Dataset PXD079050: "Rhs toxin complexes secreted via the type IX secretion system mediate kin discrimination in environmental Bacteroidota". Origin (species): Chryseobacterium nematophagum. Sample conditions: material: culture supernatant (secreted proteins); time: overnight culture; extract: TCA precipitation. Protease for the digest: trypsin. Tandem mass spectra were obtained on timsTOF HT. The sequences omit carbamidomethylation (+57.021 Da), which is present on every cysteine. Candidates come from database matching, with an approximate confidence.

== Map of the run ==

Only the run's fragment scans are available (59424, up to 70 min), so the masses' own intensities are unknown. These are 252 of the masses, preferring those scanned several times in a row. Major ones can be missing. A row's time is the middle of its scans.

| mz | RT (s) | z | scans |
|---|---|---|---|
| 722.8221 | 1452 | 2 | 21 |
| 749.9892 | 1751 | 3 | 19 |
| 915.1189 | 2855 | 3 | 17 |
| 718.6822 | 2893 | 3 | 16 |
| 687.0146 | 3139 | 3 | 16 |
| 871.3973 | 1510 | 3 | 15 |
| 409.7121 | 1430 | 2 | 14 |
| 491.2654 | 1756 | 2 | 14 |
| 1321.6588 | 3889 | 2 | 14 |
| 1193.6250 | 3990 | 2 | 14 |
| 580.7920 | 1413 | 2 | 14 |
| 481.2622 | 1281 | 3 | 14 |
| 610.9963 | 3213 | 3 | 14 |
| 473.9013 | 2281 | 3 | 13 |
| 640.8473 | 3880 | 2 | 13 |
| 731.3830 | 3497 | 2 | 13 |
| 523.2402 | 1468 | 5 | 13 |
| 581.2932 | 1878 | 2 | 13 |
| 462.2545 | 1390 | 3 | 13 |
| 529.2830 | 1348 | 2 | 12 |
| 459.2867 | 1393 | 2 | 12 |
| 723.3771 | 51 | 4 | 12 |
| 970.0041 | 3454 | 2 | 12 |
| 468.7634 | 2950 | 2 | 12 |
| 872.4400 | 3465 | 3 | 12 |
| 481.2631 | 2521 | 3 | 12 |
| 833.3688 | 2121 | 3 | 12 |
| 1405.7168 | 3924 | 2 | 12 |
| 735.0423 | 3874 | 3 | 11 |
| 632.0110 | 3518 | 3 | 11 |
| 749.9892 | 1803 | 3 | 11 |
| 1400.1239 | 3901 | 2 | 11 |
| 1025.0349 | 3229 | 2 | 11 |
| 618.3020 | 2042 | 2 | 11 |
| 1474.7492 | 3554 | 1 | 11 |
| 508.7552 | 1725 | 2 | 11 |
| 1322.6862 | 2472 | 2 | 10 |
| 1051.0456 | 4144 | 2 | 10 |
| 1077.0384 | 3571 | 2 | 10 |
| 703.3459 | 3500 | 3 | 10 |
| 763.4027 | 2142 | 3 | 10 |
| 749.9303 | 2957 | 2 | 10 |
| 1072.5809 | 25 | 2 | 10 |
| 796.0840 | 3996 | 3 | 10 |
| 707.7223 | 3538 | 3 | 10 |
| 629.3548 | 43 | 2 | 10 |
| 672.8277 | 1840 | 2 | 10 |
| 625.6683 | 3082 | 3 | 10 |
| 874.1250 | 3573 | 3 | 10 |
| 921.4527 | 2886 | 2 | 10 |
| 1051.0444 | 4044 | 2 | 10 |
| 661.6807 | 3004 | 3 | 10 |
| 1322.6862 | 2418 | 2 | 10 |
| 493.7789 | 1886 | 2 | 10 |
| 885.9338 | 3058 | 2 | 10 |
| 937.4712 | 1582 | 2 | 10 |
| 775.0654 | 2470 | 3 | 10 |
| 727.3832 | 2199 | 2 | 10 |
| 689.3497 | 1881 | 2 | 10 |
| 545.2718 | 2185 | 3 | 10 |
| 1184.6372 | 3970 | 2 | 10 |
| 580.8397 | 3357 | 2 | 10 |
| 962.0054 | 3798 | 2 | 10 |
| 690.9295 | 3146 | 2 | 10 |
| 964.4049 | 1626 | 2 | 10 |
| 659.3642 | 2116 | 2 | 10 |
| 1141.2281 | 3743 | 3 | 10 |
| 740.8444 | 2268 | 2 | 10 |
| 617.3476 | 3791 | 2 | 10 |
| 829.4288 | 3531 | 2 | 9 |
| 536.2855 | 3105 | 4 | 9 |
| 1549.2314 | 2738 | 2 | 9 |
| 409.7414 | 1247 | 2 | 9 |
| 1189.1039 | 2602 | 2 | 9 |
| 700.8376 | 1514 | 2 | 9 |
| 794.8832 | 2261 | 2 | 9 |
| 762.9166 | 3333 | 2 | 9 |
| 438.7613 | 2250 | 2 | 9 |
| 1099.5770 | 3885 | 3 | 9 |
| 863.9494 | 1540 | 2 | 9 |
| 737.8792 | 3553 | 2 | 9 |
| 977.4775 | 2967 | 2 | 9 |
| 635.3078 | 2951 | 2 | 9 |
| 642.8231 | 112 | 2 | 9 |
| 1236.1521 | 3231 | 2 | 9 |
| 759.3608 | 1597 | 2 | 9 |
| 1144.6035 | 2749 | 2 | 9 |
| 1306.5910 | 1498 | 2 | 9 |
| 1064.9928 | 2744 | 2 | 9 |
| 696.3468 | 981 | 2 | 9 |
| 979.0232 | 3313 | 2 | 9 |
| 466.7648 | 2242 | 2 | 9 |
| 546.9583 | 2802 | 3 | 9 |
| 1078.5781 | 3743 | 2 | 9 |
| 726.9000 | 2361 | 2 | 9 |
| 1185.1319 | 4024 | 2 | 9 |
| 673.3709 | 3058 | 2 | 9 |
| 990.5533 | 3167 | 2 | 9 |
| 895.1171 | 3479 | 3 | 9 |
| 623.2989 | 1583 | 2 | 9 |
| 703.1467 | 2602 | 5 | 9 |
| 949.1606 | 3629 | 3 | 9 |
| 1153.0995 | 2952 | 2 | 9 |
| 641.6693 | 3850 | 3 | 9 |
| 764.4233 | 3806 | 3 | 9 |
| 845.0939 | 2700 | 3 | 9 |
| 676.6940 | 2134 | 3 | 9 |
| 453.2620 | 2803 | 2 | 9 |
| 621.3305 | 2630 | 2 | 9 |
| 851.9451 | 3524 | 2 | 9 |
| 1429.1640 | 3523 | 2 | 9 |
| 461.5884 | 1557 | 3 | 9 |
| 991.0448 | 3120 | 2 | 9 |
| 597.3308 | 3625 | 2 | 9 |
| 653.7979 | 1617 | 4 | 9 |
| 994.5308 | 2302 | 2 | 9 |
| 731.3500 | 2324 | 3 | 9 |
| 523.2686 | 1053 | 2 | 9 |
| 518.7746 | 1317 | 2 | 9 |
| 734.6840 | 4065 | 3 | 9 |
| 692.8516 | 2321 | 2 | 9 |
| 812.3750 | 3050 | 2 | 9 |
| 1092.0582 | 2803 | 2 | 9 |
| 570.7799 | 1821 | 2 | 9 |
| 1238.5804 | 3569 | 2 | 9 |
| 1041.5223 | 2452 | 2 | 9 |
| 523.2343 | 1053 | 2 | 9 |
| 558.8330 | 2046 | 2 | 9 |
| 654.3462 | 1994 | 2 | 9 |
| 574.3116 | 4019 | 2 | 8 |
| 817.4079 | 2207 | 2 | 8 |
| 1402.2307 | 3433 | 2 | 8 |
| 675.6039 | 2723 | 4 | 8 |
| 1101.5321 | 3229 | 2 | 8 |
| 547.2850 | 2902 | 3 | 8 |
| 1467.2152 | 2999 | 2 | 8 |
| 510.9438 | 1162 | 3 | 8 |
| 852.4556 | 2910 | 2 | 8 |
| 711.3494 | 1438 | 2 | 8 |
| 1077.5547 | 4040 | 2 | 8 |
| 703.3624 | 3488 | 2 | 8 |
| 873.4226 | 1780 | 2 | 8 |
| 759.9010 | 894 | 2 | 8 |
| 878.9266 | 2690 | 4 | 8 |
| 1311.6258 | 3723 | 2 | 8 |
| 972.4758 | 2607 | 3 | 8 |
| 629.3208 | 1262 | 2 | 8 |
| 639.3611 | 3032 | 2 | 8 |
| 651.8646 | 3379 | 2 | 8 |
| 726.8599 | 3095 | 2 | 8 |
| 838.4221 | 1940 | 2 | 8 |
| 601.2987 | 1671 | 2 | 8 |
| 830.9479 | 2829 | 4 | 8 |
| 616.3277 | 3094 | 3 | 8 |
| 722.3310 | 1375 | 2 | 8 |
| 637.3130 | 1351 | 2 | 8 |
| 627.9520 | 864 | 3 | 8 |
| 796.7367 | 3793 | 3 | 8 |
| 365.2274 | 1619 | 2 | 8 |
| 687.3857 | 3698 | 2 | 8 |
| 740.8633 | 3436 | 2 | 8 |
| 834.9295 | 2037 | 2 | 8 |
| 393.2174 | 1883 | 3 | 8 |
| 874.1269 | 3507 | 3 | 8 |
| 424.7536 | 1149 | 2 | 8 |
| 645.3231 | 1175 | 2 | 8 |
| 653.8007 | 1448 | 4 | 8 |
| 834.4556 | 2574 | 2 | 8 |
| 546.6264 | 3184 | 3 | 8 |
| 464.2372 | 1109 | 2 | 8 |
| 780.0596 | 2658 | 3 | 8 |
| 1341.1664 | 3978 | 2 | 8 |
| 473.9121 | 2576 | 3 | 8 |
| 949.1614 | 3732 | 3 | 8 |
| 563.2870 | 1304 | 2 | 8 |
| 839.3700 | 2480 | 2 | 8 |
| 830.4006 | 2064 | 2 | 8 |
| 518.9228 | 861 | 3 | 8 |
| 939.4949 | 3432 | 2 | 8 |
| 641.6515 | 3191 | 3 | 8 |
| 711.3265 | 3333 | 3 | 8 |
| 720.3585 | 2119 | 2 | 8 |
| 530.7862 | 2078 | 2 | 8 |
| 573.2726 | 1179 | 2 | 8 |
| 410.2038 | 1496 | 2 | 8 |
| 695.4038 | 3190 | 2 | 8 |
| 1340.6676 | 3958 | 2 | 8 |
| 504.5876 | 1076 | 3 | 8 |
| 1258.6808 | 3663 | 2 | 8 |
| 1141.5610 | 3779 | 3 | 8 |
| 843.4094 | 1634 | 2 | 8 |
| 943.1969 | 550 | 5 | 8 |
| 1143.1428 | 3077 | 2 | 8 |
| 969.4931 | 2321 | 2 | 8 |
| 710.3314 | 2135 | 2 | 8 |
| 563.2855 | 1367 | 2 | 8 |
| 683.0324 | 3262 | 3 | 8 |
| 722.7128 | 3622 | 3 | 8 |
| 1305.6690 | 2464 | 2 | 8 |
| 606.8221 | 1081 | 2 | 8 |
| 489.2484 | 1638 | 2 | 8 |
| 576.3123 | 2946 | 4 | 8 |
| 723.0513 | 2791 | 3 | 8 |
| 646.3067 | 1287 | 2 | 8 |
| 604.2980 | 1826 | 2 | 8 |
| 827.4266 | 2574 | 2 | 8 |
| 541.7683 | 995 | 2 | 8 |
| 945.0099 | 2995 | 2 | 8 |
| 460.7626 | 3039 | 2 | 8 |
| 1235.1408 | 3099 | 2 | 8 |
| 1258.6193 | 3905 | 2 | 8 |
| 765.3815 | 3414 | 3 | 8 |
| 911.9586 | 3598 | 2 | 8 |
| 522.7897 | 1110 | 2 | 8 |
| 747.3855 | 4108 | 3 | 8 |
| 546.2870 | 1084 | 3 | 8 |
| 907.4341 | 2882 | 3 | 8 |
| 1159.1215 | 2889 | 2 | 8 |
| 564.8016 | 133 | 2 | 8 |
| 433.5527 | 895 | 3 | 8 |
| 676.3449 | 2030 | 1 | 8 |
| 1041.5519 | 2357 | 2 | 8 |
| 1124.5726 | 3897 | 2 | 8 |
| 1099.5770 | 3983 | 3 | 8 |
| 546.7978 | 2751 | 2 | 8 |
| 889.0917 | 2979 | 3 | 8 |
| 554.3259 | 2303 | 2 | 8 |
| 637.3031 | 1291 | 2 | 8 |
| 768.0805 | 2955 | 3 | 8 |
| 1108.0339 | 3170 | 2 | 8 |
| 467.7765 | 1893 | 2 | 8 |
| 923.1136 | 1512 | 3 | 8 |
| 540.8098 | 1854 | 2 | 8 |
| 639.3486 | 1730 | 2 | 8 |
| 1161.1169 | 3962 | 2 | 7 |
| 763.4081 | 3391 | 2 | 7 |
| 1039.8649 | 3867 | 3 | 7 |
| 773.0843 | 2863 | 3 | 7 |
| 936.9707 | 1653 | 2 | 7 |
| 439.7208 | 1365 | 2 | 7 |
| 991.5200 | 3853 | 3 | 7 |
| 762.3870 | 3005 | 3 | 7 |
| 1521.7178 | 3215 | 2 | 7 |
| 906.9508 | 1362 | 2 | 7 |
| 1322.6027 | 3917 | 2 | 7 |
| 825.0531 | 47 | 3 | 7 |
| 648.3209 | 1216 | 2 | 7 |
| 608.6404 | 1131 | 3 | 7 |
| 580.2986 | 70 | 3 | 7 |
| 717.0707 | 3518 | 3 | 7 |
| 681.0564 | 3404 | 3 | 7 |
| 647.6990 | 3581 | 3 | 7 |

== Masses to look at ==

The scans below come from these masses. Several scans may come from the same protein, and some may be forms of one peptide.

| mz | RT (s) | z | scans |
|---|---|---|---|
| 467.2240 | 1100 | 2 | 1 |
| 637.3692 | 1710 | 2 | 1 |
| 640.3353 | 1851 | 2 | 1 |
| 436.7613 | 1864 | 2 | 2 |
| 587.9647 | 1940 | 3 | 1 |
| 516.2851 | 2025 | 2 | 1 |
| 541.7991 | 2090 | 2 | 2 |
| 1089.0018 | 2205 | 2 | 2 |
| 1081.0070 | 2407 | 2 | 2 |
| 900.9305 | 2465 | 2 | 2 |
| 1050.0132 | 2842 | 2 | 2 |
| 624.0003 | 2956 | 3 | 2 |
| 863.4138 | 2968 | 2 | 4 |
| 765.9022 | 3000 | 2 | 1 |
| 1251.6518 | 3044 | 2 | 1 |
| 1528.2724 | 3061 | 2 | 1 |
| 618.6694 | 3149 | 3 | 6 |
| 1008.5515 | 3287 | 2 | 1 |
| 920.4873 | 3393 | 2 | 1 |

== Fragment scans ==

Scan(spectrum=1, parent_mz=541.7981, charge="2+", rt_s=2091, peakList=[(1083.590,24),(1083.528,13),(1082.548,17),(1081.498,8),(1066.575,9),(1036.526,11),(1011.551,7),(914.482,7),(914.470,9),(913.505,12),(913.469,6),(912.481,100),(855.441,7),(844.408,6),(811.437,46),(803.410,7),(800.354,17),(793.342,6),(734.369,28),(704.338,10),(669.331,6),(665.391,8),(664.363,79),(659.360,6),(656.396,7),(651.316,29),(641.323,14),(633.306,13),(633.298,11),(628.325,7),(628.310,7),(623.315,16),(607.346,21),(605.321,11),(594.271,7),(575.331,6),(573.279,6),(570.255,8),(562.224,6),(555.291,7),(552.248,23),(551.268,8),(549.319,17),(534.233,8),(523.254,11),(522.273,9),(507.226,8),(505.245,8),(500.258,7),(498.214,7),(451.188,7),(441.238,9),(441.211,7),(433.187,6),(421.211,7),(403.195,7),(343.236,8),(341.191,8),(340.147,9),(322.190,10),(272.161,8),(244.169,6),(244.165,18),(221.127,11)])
Assigned peaks: {"244.165": "y2 +PK", "343.236": "y3 +V", "607.346": "y5 +YT", "664.363": "y6 +G", "811.437": "y7 +F", "912.481": "y8 +T", "1011.551": "y9 +V", "272.161": "b3 +AVT", "421.211": "GYTV internal"}
Candidate: AVTFGYTVPK (99%)

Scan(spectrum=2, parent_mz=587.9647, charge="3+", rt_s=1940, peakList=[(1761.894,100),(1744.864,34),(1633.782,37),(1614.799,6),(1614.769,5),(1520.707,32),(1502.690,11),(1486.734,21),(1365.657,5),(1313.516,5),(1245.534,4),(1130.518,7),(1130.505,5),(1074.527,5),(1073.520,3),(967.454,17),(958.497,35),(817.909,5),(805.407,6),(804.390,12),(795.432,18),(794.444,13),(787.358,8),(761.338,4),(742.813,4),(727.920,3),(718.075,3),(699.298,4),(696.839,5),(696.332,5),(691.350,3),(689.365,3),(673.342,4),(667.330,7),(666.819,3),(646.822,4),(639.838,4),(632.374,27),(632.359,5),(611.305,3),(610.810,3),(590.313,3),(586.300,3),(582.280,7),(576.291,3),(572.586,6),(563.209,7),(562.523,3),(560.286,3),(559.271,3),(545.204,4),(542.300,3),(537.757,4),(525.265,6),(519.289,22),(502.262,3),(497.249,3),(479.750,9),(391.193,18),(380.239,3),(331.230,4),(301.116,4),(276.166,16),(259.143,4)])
Assigned peaks: {"276.166": "y2 +TR", "391.193": "y3 +D", "519.289": "y4 +K", "632.374": "y5 +I", "795.432": "y6 +Y", "958.497": "y7 +Y", "479.750": "y7^2+", "1073.520": "y8 +D", "610.810": "y9^2+ +F", "696.332": "y11^2+ +GN", "1520.707": "y12 +E", "1633.782": "y13 +L", "542.300": "b5", "689.365": "b6 +F", "804.390": "b7 +D", "967.454": "b8 +Y", "1130.518": "b9 +Y", "1486.734": "b12 +IKD", "259.143": "y2-17", "502.262": "y4-17", "1502.690": "y12-18", "525.265": "b5-17", "787.358": "b7-17", "582.280": "parent-17^3+", "1761.894": "parent", "301.116": "EGN internal", "696.839": "y11^2+ 13C"}
Candidate: KLEGNFDYYIKDTR (99%)

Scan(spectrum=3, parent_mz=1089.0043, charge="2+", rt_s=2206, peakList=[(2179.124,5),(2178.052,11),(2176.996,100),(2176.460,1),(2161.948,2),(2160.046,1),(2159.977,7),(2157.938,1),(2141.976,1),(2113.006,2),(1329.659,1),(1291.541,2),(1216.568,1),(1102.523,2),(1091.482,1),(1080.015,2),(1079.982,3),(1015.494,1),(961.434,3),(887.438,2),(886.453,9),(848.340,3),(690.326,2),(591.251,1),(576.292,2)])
Assigned peaks: {"576.292": "y4", "690.326": "y5 +N", "886.453": "y7 +PV", "1015.494": "y8 +E", "1102.523": "y9 +S", "1216.568": "y10 +N", "1329.659": "y11 +I", "591.251": "b6", "848.340": "b8 +EQ", "961.434": "b9 +I", "1291.541": "b12 +NSE", "1079.982": "parent-18^2+", "2176.996": "parent"}
Candidate: GM[+15.9949]GLTDEQINSEPVNTNWR (90%)

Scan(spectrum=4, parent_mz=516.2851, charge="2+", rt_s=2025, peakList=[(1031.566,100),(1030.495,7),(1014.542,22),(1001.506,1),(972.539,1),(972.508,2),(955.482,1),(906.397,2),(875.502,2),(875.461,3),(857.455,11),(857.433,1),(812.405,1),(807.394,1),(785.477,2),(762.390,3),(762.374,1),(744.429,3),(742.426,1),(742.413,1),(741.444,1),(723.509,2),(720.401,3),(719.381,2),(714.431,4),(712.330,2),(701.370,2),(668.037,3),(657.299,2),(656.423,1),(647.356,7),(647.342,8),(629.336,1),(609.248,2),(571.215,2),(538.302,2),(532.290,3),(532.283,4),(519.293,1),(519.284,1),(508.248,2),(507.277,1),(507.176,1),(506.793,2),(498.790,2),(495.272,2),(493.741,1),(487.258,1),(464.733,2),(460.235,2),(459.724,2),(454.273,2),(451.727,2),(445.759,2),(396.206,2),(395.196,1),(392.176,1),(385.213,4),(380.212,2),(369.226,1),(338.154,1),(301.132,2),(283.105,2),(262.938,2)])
Assigned peaks: {"647.356": "y5", "762.374": "y6 +D", "875.461": "y7 +L", "385.213": "b3 +RLD", "532.290": "b4 +F", "629.336": "b5 +P", "742.426": "b6 +L", "857.455": "b7 +D", "714.431": "a6", "507.277": "parent-18^2+", "1031.566": "parent"}
Candidate: RLDFPLDR (90%)

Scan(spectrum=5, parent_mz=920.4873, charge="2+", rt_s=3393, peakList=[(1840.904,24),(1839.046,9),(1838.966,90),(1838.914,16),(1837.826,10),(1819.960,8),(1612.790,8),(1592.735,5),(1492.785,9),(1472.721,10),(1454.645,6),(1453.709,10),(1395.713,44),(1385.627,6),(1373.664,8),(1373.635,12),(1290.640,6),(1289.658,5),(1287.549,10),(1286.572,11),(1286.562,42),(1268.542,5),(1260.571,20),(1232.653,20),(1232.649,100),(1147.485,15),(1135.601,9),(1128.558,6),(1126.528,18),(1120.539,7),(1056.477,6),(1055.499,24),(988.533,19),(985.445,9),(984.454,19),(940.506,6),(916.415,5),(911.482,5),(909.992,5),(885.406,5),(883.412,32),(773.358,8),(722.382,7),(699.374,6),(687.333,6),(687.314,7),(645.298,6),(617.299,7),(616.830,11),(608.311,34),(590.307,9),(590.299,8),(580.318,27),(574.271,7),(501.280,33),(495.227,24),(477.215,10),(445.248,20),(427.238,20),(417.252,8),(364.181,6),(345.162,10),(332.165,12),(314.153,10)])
Assigned peaks: {"988.533": "y9", "1232.653": "y11 +PF", "616.830": "y11^2+", "1395.713": "y12 +Y", "332.165": "b3 +MIS", "445.248": "b4 +L", "608.311": "b5 +Y", "314.153": "b3-18", "427.238": "b4-18", "590.299": "b5-18", "417.252": "a4", "580.318": "a5", "911.482": "parent-18^2+"}
Candidate: MISLYPFPSVENITTK (90%)

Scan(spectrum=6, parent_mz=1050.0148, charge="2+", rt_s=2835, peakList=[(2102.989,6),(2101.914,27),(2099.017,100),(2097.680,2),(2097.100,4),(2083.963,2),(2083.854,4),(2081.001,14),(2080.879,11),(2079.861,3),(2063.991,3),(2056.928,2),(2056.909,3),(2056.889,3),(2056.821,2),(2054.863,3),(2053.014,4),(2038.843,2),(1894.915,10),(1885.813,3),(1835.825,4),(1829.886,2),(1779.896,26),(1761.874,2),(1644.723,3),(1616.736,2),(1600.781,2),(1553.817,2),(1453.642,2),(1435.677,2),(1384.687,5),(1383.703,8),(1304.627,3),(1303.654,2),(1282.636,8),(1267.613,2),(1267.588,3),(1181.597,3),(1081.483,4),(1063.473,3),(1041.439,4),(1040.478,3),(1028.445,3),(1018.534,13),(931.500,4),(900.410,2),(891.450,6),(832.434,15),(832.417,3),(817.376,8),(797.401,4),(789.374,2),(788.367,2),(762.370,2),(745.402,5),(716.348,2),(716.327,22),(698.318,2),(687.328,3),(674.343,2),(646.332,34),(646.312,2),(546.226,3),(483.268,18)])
Assigned peaks: {"483.268": "y4", "646.332": "y5 +Y", "745.402": "y6 +V", "832.434": "y7 +S", "931.500": "y8 +V", "1018.534": "y9 +S", "1181.597": "y10 +Y", "1282.636": "y11 +T", "1383.703": "y12 +T", "1553.817": "y14 +GL", "1779.896": "y16 +PE", "1894.915": "y17 +D", "546.226": "b5", "716.327": "b7 +GL", "817.376": "b8 +T", "1081.483": "b10 +TY", "1267.588": "b12 +SV", "1616.736": "b15 +SVY", "1761.874": "y16-18", "698.318": "b7-18", "900.410": "b9-18", "1063.473": "b10-18", "1435.677": "b14-18", "2099.017": "parent"}
Candidate: GFDPEGLTTYSVSVYPNPR (99%)

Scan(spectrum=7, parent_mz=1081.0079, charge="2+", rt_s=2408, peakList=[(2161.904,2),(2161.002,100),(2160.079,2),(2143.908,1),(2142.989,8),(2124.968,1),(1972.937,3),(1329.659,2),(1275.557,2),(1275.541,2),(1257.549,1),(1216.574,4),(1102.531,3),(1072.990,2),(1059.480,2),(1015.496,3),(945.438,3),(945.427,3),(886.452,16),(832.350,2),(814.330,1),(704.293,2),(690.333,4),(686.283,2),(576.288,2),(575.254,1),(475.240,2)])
Relative to scan 3, this peptide measures about 15.99 Da lighter. The peaks in common include scan 3's y4, y5, y7, y8, y9, y10 and y11. Shifted by that mass: that scan's b6 to 575.254, b8 to 832.350, b9 to 945.438, b12 to 1275.557.
Assigned peaks: {"475.240": "y3 +NWR", "576.288": "y4 +T", "690.333": "y5 +N", "886.452": "y7 +PV", "1015.496": "y8 +E", "1102.531": "y9 +S", "1216.574": "y10 +N", "1329.659": "y11 +I", "1972.937": "y17", "575.254": "b6", "704.293": "b7 +E", "832.350": "b8 +Q", "945.438": "b9 +I", "1059.480": "b10 +N", "1275.557": "b12 +SE", "686.283": "b7-18", "1257.549": "b12-18", "2161.002": "parent"}
Candidate: GMGLTDEQINSEPVNTNWR (99%)

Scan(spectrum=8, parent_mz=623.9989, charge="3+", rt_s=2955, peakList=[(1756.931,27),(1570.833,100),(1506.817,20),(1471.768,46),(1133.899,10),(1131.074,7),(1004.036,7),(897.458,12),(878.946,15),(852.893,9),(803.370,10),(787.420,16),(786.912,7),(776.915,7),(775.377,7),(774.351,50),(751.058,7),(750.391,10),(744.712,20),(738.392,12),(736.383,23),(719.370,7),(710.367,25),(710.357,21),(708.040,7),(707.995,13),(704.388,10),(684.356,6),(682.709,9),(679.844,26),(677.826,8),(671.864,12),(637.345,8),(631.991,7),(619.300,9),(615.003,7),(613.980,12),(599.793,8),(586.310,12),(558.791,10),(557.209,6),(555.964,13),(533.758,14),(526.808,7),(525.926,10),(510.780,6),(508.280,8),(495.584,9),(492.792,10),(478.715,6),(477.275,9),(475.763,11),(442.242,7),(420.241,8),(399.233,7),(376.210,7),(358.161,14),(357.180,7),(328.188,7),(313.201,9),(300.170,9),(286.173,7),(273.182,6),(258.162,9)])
Assigned peaks: {"774.351": "y7", "508.280": "y9^2+ +LK", "679.844": "y12^2+ +EDV", "1471.768": "y13 +L", "736.383": "y13^2+", "1570.833": "y14 +V", "1756.931": "y15 +W", "878.946": "y15^2+", "586.310": "y15^3+", "300.170": "b2 +IW", "399.233": "b3 +V", "442.242": "y4-64", "710.357": "y7-64", "704.388": "y13-64^2+", "776.915": "y14-18^2+", "738.392": "b6-18", "328.188": "DVL internal", "358.161": "LED internal"}
Candidate: IWVLEDVLKPGNM[+15.9949]PSR (90%)

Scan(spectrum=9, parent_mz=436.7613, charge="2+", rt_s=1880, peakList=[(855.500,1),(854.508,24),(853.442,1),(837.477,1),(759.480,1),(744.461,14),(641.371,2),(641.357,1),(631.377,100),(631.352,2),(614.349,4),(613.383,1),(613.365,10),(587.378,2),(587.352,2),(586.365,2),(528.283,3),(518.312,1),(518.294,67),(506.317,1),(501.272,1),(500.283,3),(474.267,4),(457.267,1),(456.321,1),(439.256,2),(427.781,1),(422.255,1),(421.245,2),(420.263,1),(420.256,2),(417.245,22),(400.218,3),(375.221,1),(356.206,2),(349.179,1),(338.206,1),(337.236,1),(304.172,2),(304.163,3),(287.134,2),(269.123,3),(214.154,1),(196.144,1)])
Assigned peaks: {"304.163": "y2 +ER", "417.245": "y3 +L", "518.294": "y4 +T", "631.377": "y5 +L", "744.461": "y6 +I", "287.134": "y2-17", "400.218": "y3-17", "500.283": "y4-18", "501.272": "y4-17", "613.365": "y5-18", "614.349": "y5-17", "338.206": "b3-17", "439.256": "b4-17", "214.154": "a2", "457.267": "LTLE internal"}
Candidate: QILTLER (98%)

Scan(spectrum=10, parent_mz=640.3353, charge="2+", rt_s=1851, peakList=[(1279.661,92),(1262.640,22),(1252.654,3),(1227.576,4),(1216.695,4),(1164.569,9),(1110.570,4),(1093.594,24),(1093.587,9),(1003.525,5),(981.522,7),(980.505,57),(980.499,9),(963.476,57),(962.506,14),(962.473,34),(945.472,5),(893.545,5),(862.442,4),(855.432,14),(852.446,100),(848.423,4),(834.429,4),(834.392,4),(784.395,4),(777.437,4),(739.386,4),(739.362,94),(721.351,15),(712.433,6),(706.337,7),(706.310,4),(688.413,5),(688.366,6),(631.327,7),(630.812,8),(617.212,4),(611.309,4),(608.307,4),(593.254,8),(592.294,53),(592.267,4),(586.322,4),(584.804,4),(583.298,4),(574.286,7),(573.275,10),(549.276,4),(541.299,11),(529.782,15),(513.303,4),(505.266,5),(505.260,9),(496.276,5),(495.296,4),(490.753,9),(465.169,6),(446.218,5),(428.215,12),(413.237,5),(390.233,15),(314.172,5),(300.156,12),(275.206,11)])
Assigned peaks: {"275.206": "y2 +KK", "390.233": "y3 +D", "505.260": "y4 +D", "592.294": "y5 +S", "739.362": "y6 +F", "852.446": "y7 +L", "980.505": "y8 +Q", "490.753": "y8^2+", "1093.587": "y9 +I", "300.156": "b3 +GEI", "428.215": "b4 +Q", "541.299": "b5 +L", "688.366": "b6 +F", "574.286": "y5-18", "721.351": "y6-18", "834.429": "y7-18", "962.506": "y8-18", "963.476": "y8-17", "513.303": "a5", "631.327": "parent-18^2+", "1279.661": "parent"}
Candidate: GEIQLFSDDKK (99%)

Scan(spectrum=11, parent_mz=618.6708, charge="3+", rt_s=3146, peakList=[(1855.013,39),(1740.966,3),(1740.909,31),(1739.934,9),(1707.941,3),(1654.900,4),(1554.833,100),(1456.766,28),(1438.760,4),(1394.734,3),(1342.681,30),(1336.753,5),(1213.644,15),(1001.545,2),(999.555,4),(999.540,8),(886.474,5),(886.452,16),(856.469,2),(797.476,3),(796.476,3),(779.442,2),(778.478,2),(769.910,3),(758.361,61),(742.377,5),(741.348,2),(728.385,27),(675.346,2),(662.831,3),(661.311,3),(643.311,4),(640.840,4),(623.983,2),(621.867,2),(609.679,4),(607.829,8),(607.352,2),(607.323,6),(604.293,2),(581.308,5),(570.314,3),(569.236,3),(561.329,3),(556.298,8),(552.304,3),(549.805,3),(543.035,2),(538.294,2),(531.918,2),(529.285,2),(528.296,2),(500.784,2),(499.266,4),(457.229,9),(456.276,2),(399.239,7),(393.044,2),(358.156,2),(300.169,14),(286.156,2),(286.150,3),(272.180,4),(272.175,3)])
Compared with scan 8, the neutral mass is about 15.98 Da lighter. The peaks in common include that scan's b2 and b3. Shifted by that mass, divided by the ion's charge: scan 8's y7 to 758.361, y13^2+ to 728.385, y14 to 1554.833.
Assigned peaks: {"604.293": "y5", "661.311": "y6 +G", "758.361": "y7 +P", "886.452": "y8 +K", "999.540": "y9 +L", "549.805": "y10^2+ +V", "1213.644": "y11 +D", "607.323": "y11^2+", "1342.681": "y12 +E", "728.385": "y13^2+ +L", "1554.833": "y14 +V", "1740.909": "y15 +W", "300.169": "b2 +IW", "399.239": "b3 +V", "662.831": "y12-18^2+", "272.175": "a2", "286.156": "WV internal", "457.229": "VLED internal", "607.829": "y11^2+ 13C"}
Candidate: IWVLEDVLKPGNMPSR (99%)

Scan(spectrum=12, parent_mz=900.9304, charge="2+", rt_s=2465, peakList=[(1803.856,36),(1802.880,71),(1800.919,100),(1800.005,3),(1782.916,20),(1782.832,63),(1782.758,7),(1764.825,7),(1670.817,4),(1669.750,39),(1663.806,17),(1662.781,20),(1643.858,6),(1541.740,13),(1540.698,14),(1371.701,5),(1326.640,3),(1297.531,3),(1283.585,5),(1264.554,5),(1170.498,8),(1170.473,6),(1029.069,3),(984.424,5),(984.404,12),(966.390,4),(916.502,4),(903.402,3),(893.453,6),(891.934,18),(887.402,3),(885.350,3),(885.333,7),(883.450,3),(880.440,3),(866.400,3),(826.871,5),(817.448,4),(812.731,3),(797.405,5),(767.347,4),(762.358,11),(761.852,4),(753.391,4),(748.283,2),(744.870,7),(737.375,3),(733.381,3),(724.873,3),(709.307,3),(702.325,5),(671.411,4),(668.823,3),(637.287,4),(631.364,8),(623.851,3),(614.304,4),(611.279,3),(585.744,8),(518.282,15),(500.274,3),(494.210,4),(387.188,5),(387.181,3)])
Assigned peaks: {"518.282": "y4", "631.364": "y5 +L", "817.448": "y6 +W", "916.502": "y7 +V", "1663.806": "y13", "885.333": "b7", "984.404": "b8 +V", "1170.473": "b9 +W", "585.744": "b9^2+", "1283.585": "b10 +L", "1540.698": "b12 +KE", "1669.750": "b13 +E", "500.274": "y4-18", "966.390": "b8-18", "761.852": "b12-18^2+", "762.358": "b12-17^2+", "826.871": "b13-17^2+", "891.934": "parent-18^2+", "387.188": "KEE internal"}
Candidate: HPEEYNDVWLKEEL (99%)

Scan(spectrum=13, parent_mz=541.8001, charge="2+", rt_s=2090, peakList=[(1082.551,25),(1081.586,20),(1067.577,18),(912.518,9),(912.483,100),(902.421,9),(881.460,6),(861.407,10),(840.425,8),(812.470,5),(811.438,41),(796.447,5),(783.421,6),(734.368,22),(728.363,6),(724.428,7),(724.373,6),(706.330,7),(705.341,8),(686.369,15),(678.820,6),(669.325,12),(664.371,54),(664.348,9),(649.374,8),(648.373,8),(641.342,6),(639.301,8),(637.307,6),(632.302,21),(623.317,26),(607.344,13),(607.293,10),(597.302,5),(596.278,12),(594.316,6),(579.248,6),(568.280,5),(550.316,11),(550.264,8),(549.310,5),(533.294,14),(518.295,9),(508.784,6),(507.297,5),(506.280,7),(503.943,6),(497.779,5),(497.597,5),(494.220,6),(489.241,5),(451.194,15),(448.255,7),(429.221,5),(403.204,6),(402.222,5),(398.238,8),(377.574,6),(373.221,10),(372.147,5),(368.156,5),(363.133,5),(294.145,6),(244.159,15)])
Same precursor as scan 1 and at about the same time. Recurring here: that scan's y5, y6, y7 and y8.
Assigned peaks: {"607.344": "y5", "664.371": "y6 +G", "811.438": "y7 +F", "912.483": "y8 +T", "506.280": "y9^2+ +V", "533.294": "parent-17^2+"}
Candidate: AVTFGYTVPK (99%)

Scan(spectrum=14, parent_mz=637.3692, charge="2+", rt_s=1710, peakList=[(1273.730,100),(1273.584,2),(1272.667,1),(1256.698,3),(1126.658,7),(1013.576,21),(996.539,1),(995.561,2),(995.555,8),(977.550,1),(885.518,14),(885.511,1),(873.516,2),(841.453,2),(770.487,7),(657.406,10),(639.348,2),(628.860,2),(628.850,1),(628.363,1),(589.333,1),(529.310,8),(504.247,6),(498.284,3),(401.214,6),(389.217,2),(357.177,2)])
Assigned peaks: no ion series assigned
Candidate: no peptide assigned

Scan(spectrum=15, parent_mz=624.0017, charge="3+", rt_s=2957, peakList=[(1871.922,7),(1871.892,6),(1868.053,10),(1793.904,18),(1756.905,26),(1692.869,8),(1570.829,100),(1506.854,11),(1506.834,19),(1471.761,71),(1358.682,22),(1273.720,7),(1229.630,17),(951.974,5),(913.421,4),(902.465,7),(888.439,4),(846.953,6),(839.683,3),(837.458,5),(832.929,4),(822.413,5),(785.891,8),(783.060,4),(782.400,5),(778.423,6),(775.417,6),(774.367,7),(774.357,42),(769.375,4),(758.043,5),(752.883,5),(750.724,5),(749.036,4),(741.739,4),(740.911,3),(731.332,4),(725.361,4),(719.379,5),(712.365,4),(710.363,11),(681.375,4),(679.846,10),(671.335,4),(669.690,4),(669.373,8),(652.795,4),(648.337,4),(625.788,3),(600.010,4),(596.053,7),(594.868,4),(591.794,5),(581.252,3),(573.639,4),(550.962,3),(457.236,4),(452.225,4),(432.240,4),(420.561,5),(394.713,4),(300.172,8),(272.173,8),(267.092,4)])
Same precursor as scan 8 and at about the same time. The peaks in common include scan 8's b2, y7, y12^2+, y13, y14 and y15.
Assigned peaks: {"774.357": "y7", "902.465": "y8 +K", "1229.630": "y11 +DVL", "1358.682": "y12 +E", "679.846": "y12^2+", "1471.761": "y13 +L", "1570.829": "y14 +V", "1756.905": "y15 +W", "300.172": "b2 +IW", "710.363": "y7-64", "671.335": "y12-17^2+", "1506.834": "y14-64", "837.458": "b7-18", "272.173": "a2"}
Candidate: IWVLEDVLKPGNM[+15.9949]PSR (90%)

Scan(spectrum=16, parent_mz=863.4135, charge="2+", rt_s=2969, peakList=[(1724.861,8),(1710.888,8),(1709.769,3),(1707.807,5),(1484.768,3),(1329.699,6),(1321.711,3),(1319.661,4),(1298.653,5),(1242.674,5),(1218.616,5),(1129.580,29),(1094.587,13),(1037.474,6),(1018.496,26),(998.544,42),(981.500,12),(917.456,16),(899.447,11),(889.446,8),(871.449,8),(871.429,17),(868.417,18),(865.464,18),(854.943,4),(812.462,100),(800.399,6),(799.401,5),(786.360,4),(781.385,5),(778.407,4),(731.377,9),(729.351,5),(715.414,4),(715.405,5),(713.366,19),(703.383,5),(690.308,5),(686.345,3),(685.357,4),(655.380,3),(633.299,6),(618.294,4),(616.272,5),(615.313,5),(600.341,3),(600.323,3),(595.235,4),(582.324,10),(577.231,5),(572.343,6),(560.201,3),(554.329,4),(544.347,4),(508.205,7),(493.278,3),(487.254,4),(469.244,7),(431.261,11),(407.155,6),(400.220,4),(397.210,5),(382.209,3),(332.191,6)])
Assigned peaks: {"397.210": "y3 +SYK", "615.313": "y5 +FA", "686.345": "y6 +A", "800.399": "y7 +N", "871.429": "y8 +A", "1018.496": "y9 +F", "1218.616": "y11 +SI", "1319.661": "y12 +T", "407.155": "b3 +YDQ", "508.205": "b4 +T", "595.235": "b5 +S", "690.308": "b6-18"}
Candidate: YDQTSIFANAFASYK (99%)
Probably co-isolated: NQYNILLSYTNDIR [z=2] - b5 633.299, y6 781.385, y7 868.417, y8 981.500, y9 1094.587, y11 1321.711, y12 1484.768

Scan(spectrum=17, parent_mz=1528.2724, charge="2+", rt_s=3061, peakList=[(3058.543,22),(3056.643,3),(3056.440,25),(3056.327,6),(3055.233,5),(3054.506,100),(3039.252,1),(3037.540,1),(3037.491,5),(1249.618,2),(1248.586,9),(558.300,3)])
Assigned peaks: {"558.300": "y5", "1248.586": "b12"}
Candidate: ASYGTQGNQN[+0.9840]LIPPAQGNNPIFTLPNATR (15%); else ASYGTQGNQ[+0.9840]NLIPPAQGNNPIFTLPNATR (15%); else ASYGTQ[+0.9840]GNQNLIPPAQGNNPIFTLPNATR (15%); else ASYGTQGN[+0.9840]QNLIPPAQGNNPIFTLPNATR (10%)
Same sequence; the site is what is uncertain.

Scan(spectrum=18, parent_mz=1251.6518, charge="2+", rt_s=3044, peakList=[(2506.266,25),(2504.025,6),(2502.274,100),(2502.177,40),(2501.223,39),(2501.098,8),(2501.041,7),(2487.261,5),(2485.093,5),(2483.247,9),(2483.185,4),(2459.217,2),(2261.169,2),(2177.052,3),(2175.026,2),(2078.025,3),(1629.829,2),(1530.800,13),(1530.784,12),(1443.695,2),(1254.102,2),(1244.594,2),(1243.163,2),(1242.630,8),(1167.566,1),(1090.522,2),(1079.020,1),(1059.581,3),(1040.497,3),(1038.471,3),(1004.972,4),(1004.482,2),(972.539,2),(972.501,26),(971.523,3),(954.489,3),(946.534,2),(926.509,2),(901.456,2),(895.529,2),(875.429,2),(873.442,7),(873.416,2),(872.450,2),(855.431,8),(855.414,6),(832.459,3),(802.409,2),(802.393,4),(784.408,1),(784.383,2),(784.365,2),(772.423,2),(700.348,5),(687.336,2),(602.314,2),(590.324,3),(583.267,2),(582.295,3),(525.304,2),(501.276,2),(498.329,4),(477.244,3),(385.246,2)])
Assigned peaks: {"477.244": "y4", "590.324": "y5 +L", "832.459": "y7 +EI", "1059.581": "y10 +GGL", "1530.784": "y14", "1629.829": "y15 +V", "2261.169": "y22", "802.393": "b9", "873.442": "b10 +A", "972.501": "b11 +V", "1443.695": "b15", "582.295": "b7-18", "583.267": "b7-17", "784.383": "b9-18", "855.414": "b10-18", "954.489": "b11-18", "1242.630": "parent-18^2+", "2502.274": "parent"}
Candidate: AVAAQ[+0.9840]SATTAVPNPYGGLEILSNTR (85%)

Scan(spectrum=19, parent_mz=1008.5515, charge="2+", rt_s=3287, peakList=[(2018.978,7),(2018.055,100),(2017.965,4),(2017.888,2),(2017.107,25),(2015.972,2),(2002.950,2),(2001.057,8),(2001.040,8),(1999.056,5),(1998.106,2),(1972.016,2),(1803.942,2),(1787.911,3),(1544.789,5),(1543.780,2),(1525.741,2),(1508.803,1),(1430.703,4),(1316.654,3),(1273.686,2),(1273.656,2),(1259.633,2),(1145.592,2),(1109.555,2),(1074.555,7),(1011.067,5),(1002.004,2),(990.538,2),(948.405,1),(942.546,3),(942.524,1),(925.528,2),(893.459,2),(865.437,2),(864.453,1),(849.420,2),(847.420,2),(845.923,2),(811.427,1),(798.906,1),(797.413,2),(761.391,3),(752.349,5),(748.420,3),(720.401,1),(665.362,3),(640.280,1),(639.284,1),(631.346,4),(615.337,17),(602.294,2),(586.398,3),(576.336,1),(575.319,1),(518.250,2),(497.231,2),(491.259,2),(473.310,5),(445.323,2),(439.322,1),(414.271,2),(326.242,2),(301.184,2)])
Assigned peaks: {"615.337": "y5", "849.420": "y7 +SF", "1074.555": "y9 +PQ", "1145.592": "y10 +A", "1259.633": "y11 +N", "1316.654": "y12 +G", "1430.703": "y13 +N", "1543.780": "y14 +I", "845.923": "y15^2+ +F", "1803.942": "y16 +L", "326.242": "b3 +VLL", "473.310": "b4 +F", "586.398": "b5 +I", "942.546": "b9", "1525.741": "y14-18", "893.459": "y16-18^2+", "925.528": "b9-17"}
Candidate: VLLFINGNAPQSFPELEK (99%)

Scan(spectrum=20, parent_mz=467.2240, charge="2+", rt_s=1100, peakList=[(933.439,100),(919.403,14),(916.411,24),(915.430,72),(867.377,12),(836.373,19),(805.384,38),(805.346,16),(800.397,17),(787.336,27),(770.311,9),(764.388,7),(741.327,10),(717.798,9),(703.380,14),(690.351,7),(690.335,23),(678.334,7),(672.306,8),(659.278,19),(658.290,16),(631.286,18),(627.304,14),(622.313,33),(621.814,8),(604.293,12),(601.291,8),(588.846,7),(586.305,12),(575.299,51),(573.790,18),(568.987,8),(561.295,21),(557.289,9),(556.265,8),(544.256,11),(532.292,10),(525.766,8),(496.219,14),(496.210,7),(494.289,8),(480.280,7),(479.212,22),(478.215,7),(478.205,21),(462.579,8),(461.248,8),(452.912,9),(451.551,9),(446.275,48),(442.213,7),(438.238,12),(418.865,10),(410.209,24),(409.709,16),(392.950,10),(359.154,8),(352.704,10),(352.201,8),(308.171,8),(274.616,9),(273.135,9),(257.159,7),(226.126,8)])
Assigned peaks: no ion series assigned
Candidate: no peptide assigned

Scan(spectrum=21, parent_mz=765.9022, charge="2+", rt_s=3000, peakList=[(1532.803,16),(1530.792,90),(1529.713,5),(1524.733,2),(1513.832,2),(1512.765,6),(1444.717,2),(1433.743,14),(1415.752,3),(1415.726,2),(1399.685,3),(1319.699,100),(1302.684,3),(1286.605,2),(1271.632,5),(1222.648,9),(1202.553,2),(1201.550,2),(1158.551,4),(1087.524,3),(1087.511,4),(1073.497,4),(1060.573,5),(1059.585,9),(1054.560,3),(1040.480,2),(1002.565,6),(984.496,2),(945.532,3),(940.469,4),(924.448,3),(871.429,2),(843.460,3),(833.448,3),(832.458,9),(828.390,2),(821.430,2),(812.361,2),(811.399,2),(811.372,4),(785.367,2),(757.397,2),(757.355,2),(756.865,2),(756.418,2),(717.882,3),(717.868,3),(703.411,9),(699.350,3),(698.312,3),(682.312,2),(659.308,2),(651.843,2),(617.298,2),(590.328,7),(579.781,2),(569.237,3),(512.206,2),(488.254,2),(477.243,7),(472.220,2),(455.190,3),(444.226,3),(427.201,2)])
Against scan 18, the neutral mass is about 971.50 Da lighter. The peaks in common include scan 18's y4, y5, y7 and y10.
Assigned peaks: {"477.243": "y4", "590.328": "y5 +L", "703.411": "y6 +I", "832.458": "y7 +E", "945.532": "y8 +L", "1002.565": "y9 +G", "1059.585": "y10 +G", "1222.648": "y11 +Y", "1319.699": "y12 +P", "1433.743": "y13 +N", "472.220": "b4", "699.350": "b7 +GGL", "828.390": "b8 +E", "1054.560": "b10 +IL", "1302.684": "y12-17", "651.843": "y12-17^2+", "1415.726": "y13-18", "455.190": "b4-17", "569.237": "b6-17", "811.372": "b8-17", "924.448": "b9-17", "444.226": "a4", "1530.792": "parent", "488.254": "PYGGL internal", "617.298": "PYGGLE internal"}
Candidate: PNPYGGLEILSNTR (99%)

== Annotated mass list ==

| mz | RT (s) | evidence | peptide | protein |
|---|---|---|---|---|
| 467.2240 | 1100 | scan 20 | no label | - |
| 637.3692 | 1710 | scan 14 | no label | - |
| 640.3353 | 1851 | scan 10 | GEIQLFSDDKK | N-acetyltransferase (A0A3M7LC34) |
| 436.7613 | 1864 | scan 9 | QILTLER | SusC/RagA family TonB-linked outer membrane protein (A0A3M7LG26) |
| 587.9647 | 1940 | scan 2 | KLEGNFDYYIKDTR | SusC/RagA family TonB-linked outer membrane protein (A0A3M7LG26) |
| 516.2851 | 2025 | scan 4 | RLDFPLDR | Thiamine diphosphokinase (A0A3M7LF83) |
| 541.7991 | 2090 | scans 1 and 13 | AVTFGYTVPK | SusC/RagA family TonB-linked outer membrane protein (A0A3M7LG26) |
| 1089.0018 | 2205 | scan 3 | GM[+15.9949]GLTDEQINSEPVNTNWR | SusC/RagA family TonB-linked outer membrane protein (A0A3M7LG26) |
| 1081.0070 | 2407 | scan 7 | GMGLTDEQINSEPVNTNWR | SusC/RagA family TonB-linked outer membrane protein (A0A3M7LG26) |
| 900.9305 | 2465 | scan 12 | HPEEYNDVWLKEEL | N-acetyltransferase (A0A3M7LC34) |
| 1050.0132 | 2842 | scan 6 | GFDPEGLTTYSVSVYPNPR | SusC/RagA family TonB-linked outer membrane protein (A0A3M7LG26) |
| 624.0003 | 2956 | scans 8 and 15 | IWVLEDVLKPGNM[+15.9949]PSR | SusC/RagA family TonB-linked outer membrane protein (A0A3M7LG26) |
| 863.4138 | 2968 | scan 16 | YDQTSIFANAFASYK | SusC/RagA family TonB-linked outer membrane protein (A0A3M7LG26) |
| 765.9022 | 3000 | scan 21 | PNPYGGLEILSNTR | SusC/RagA family TonB-linked outer membrane protein (A0A3M7LG26) |
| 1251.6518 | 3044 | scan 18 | AVAAQ[+0.9840]SATTAVPNPYGGLEILSNTR | SusC/RagA family TonB-linked outer membrane protein (A0A3M7LG26) |
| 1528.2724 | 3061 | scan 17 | ASYGTQGNQN[+0.9840]LIPPAQGNNPIFTLPNATR (only a guess) | SusC/RagA family TonB-linked outer membrane protein (A0A3M7LG26), if the peptide is right |
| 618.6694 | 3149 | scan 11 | IWVLEDVLKPGNMPSR | SusC/RagA family TonB-linked outer membrane protein (A0A3M7LG26) |
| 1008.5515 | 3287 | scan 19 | VLLFINGNAPQSFPELEK | Thiamine diphosphokinase (A0A3M7LF83) |
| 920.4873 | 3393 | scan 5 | MISLYPFPSVENITTK | Thiamine diphosphokinase (A0A3M7LF83) |

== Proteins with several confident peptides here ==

- Scans 1, 2, 3, 6, 7, 8, 9, 11, 13, 15, 16, 18 and 21: 9 peptides of SusC/RagA family TonB-linked outer membrane protein (D1632_03595, A0A3M7LG26). These scans cover residues 199-205, 212-230, 359-389, 422-446, 667-680, 897-906 and 934-952 of its 962 residues. Scan 17 may belong here too.
- Scans 4, 5 and 19: 3 peptides of Thiamine diphosphokinase (D1632_06845, A0A3M7LF83). These scans cover residues 5-22, 38-45 and 148-163 of its 209 residues.
- Scans 10 and 12: 2 peptides of N-acetyltransferase (D1632_08370, A0A3M7LC34). These scans cover residues 13-23 and 85-98 of its 98 residues.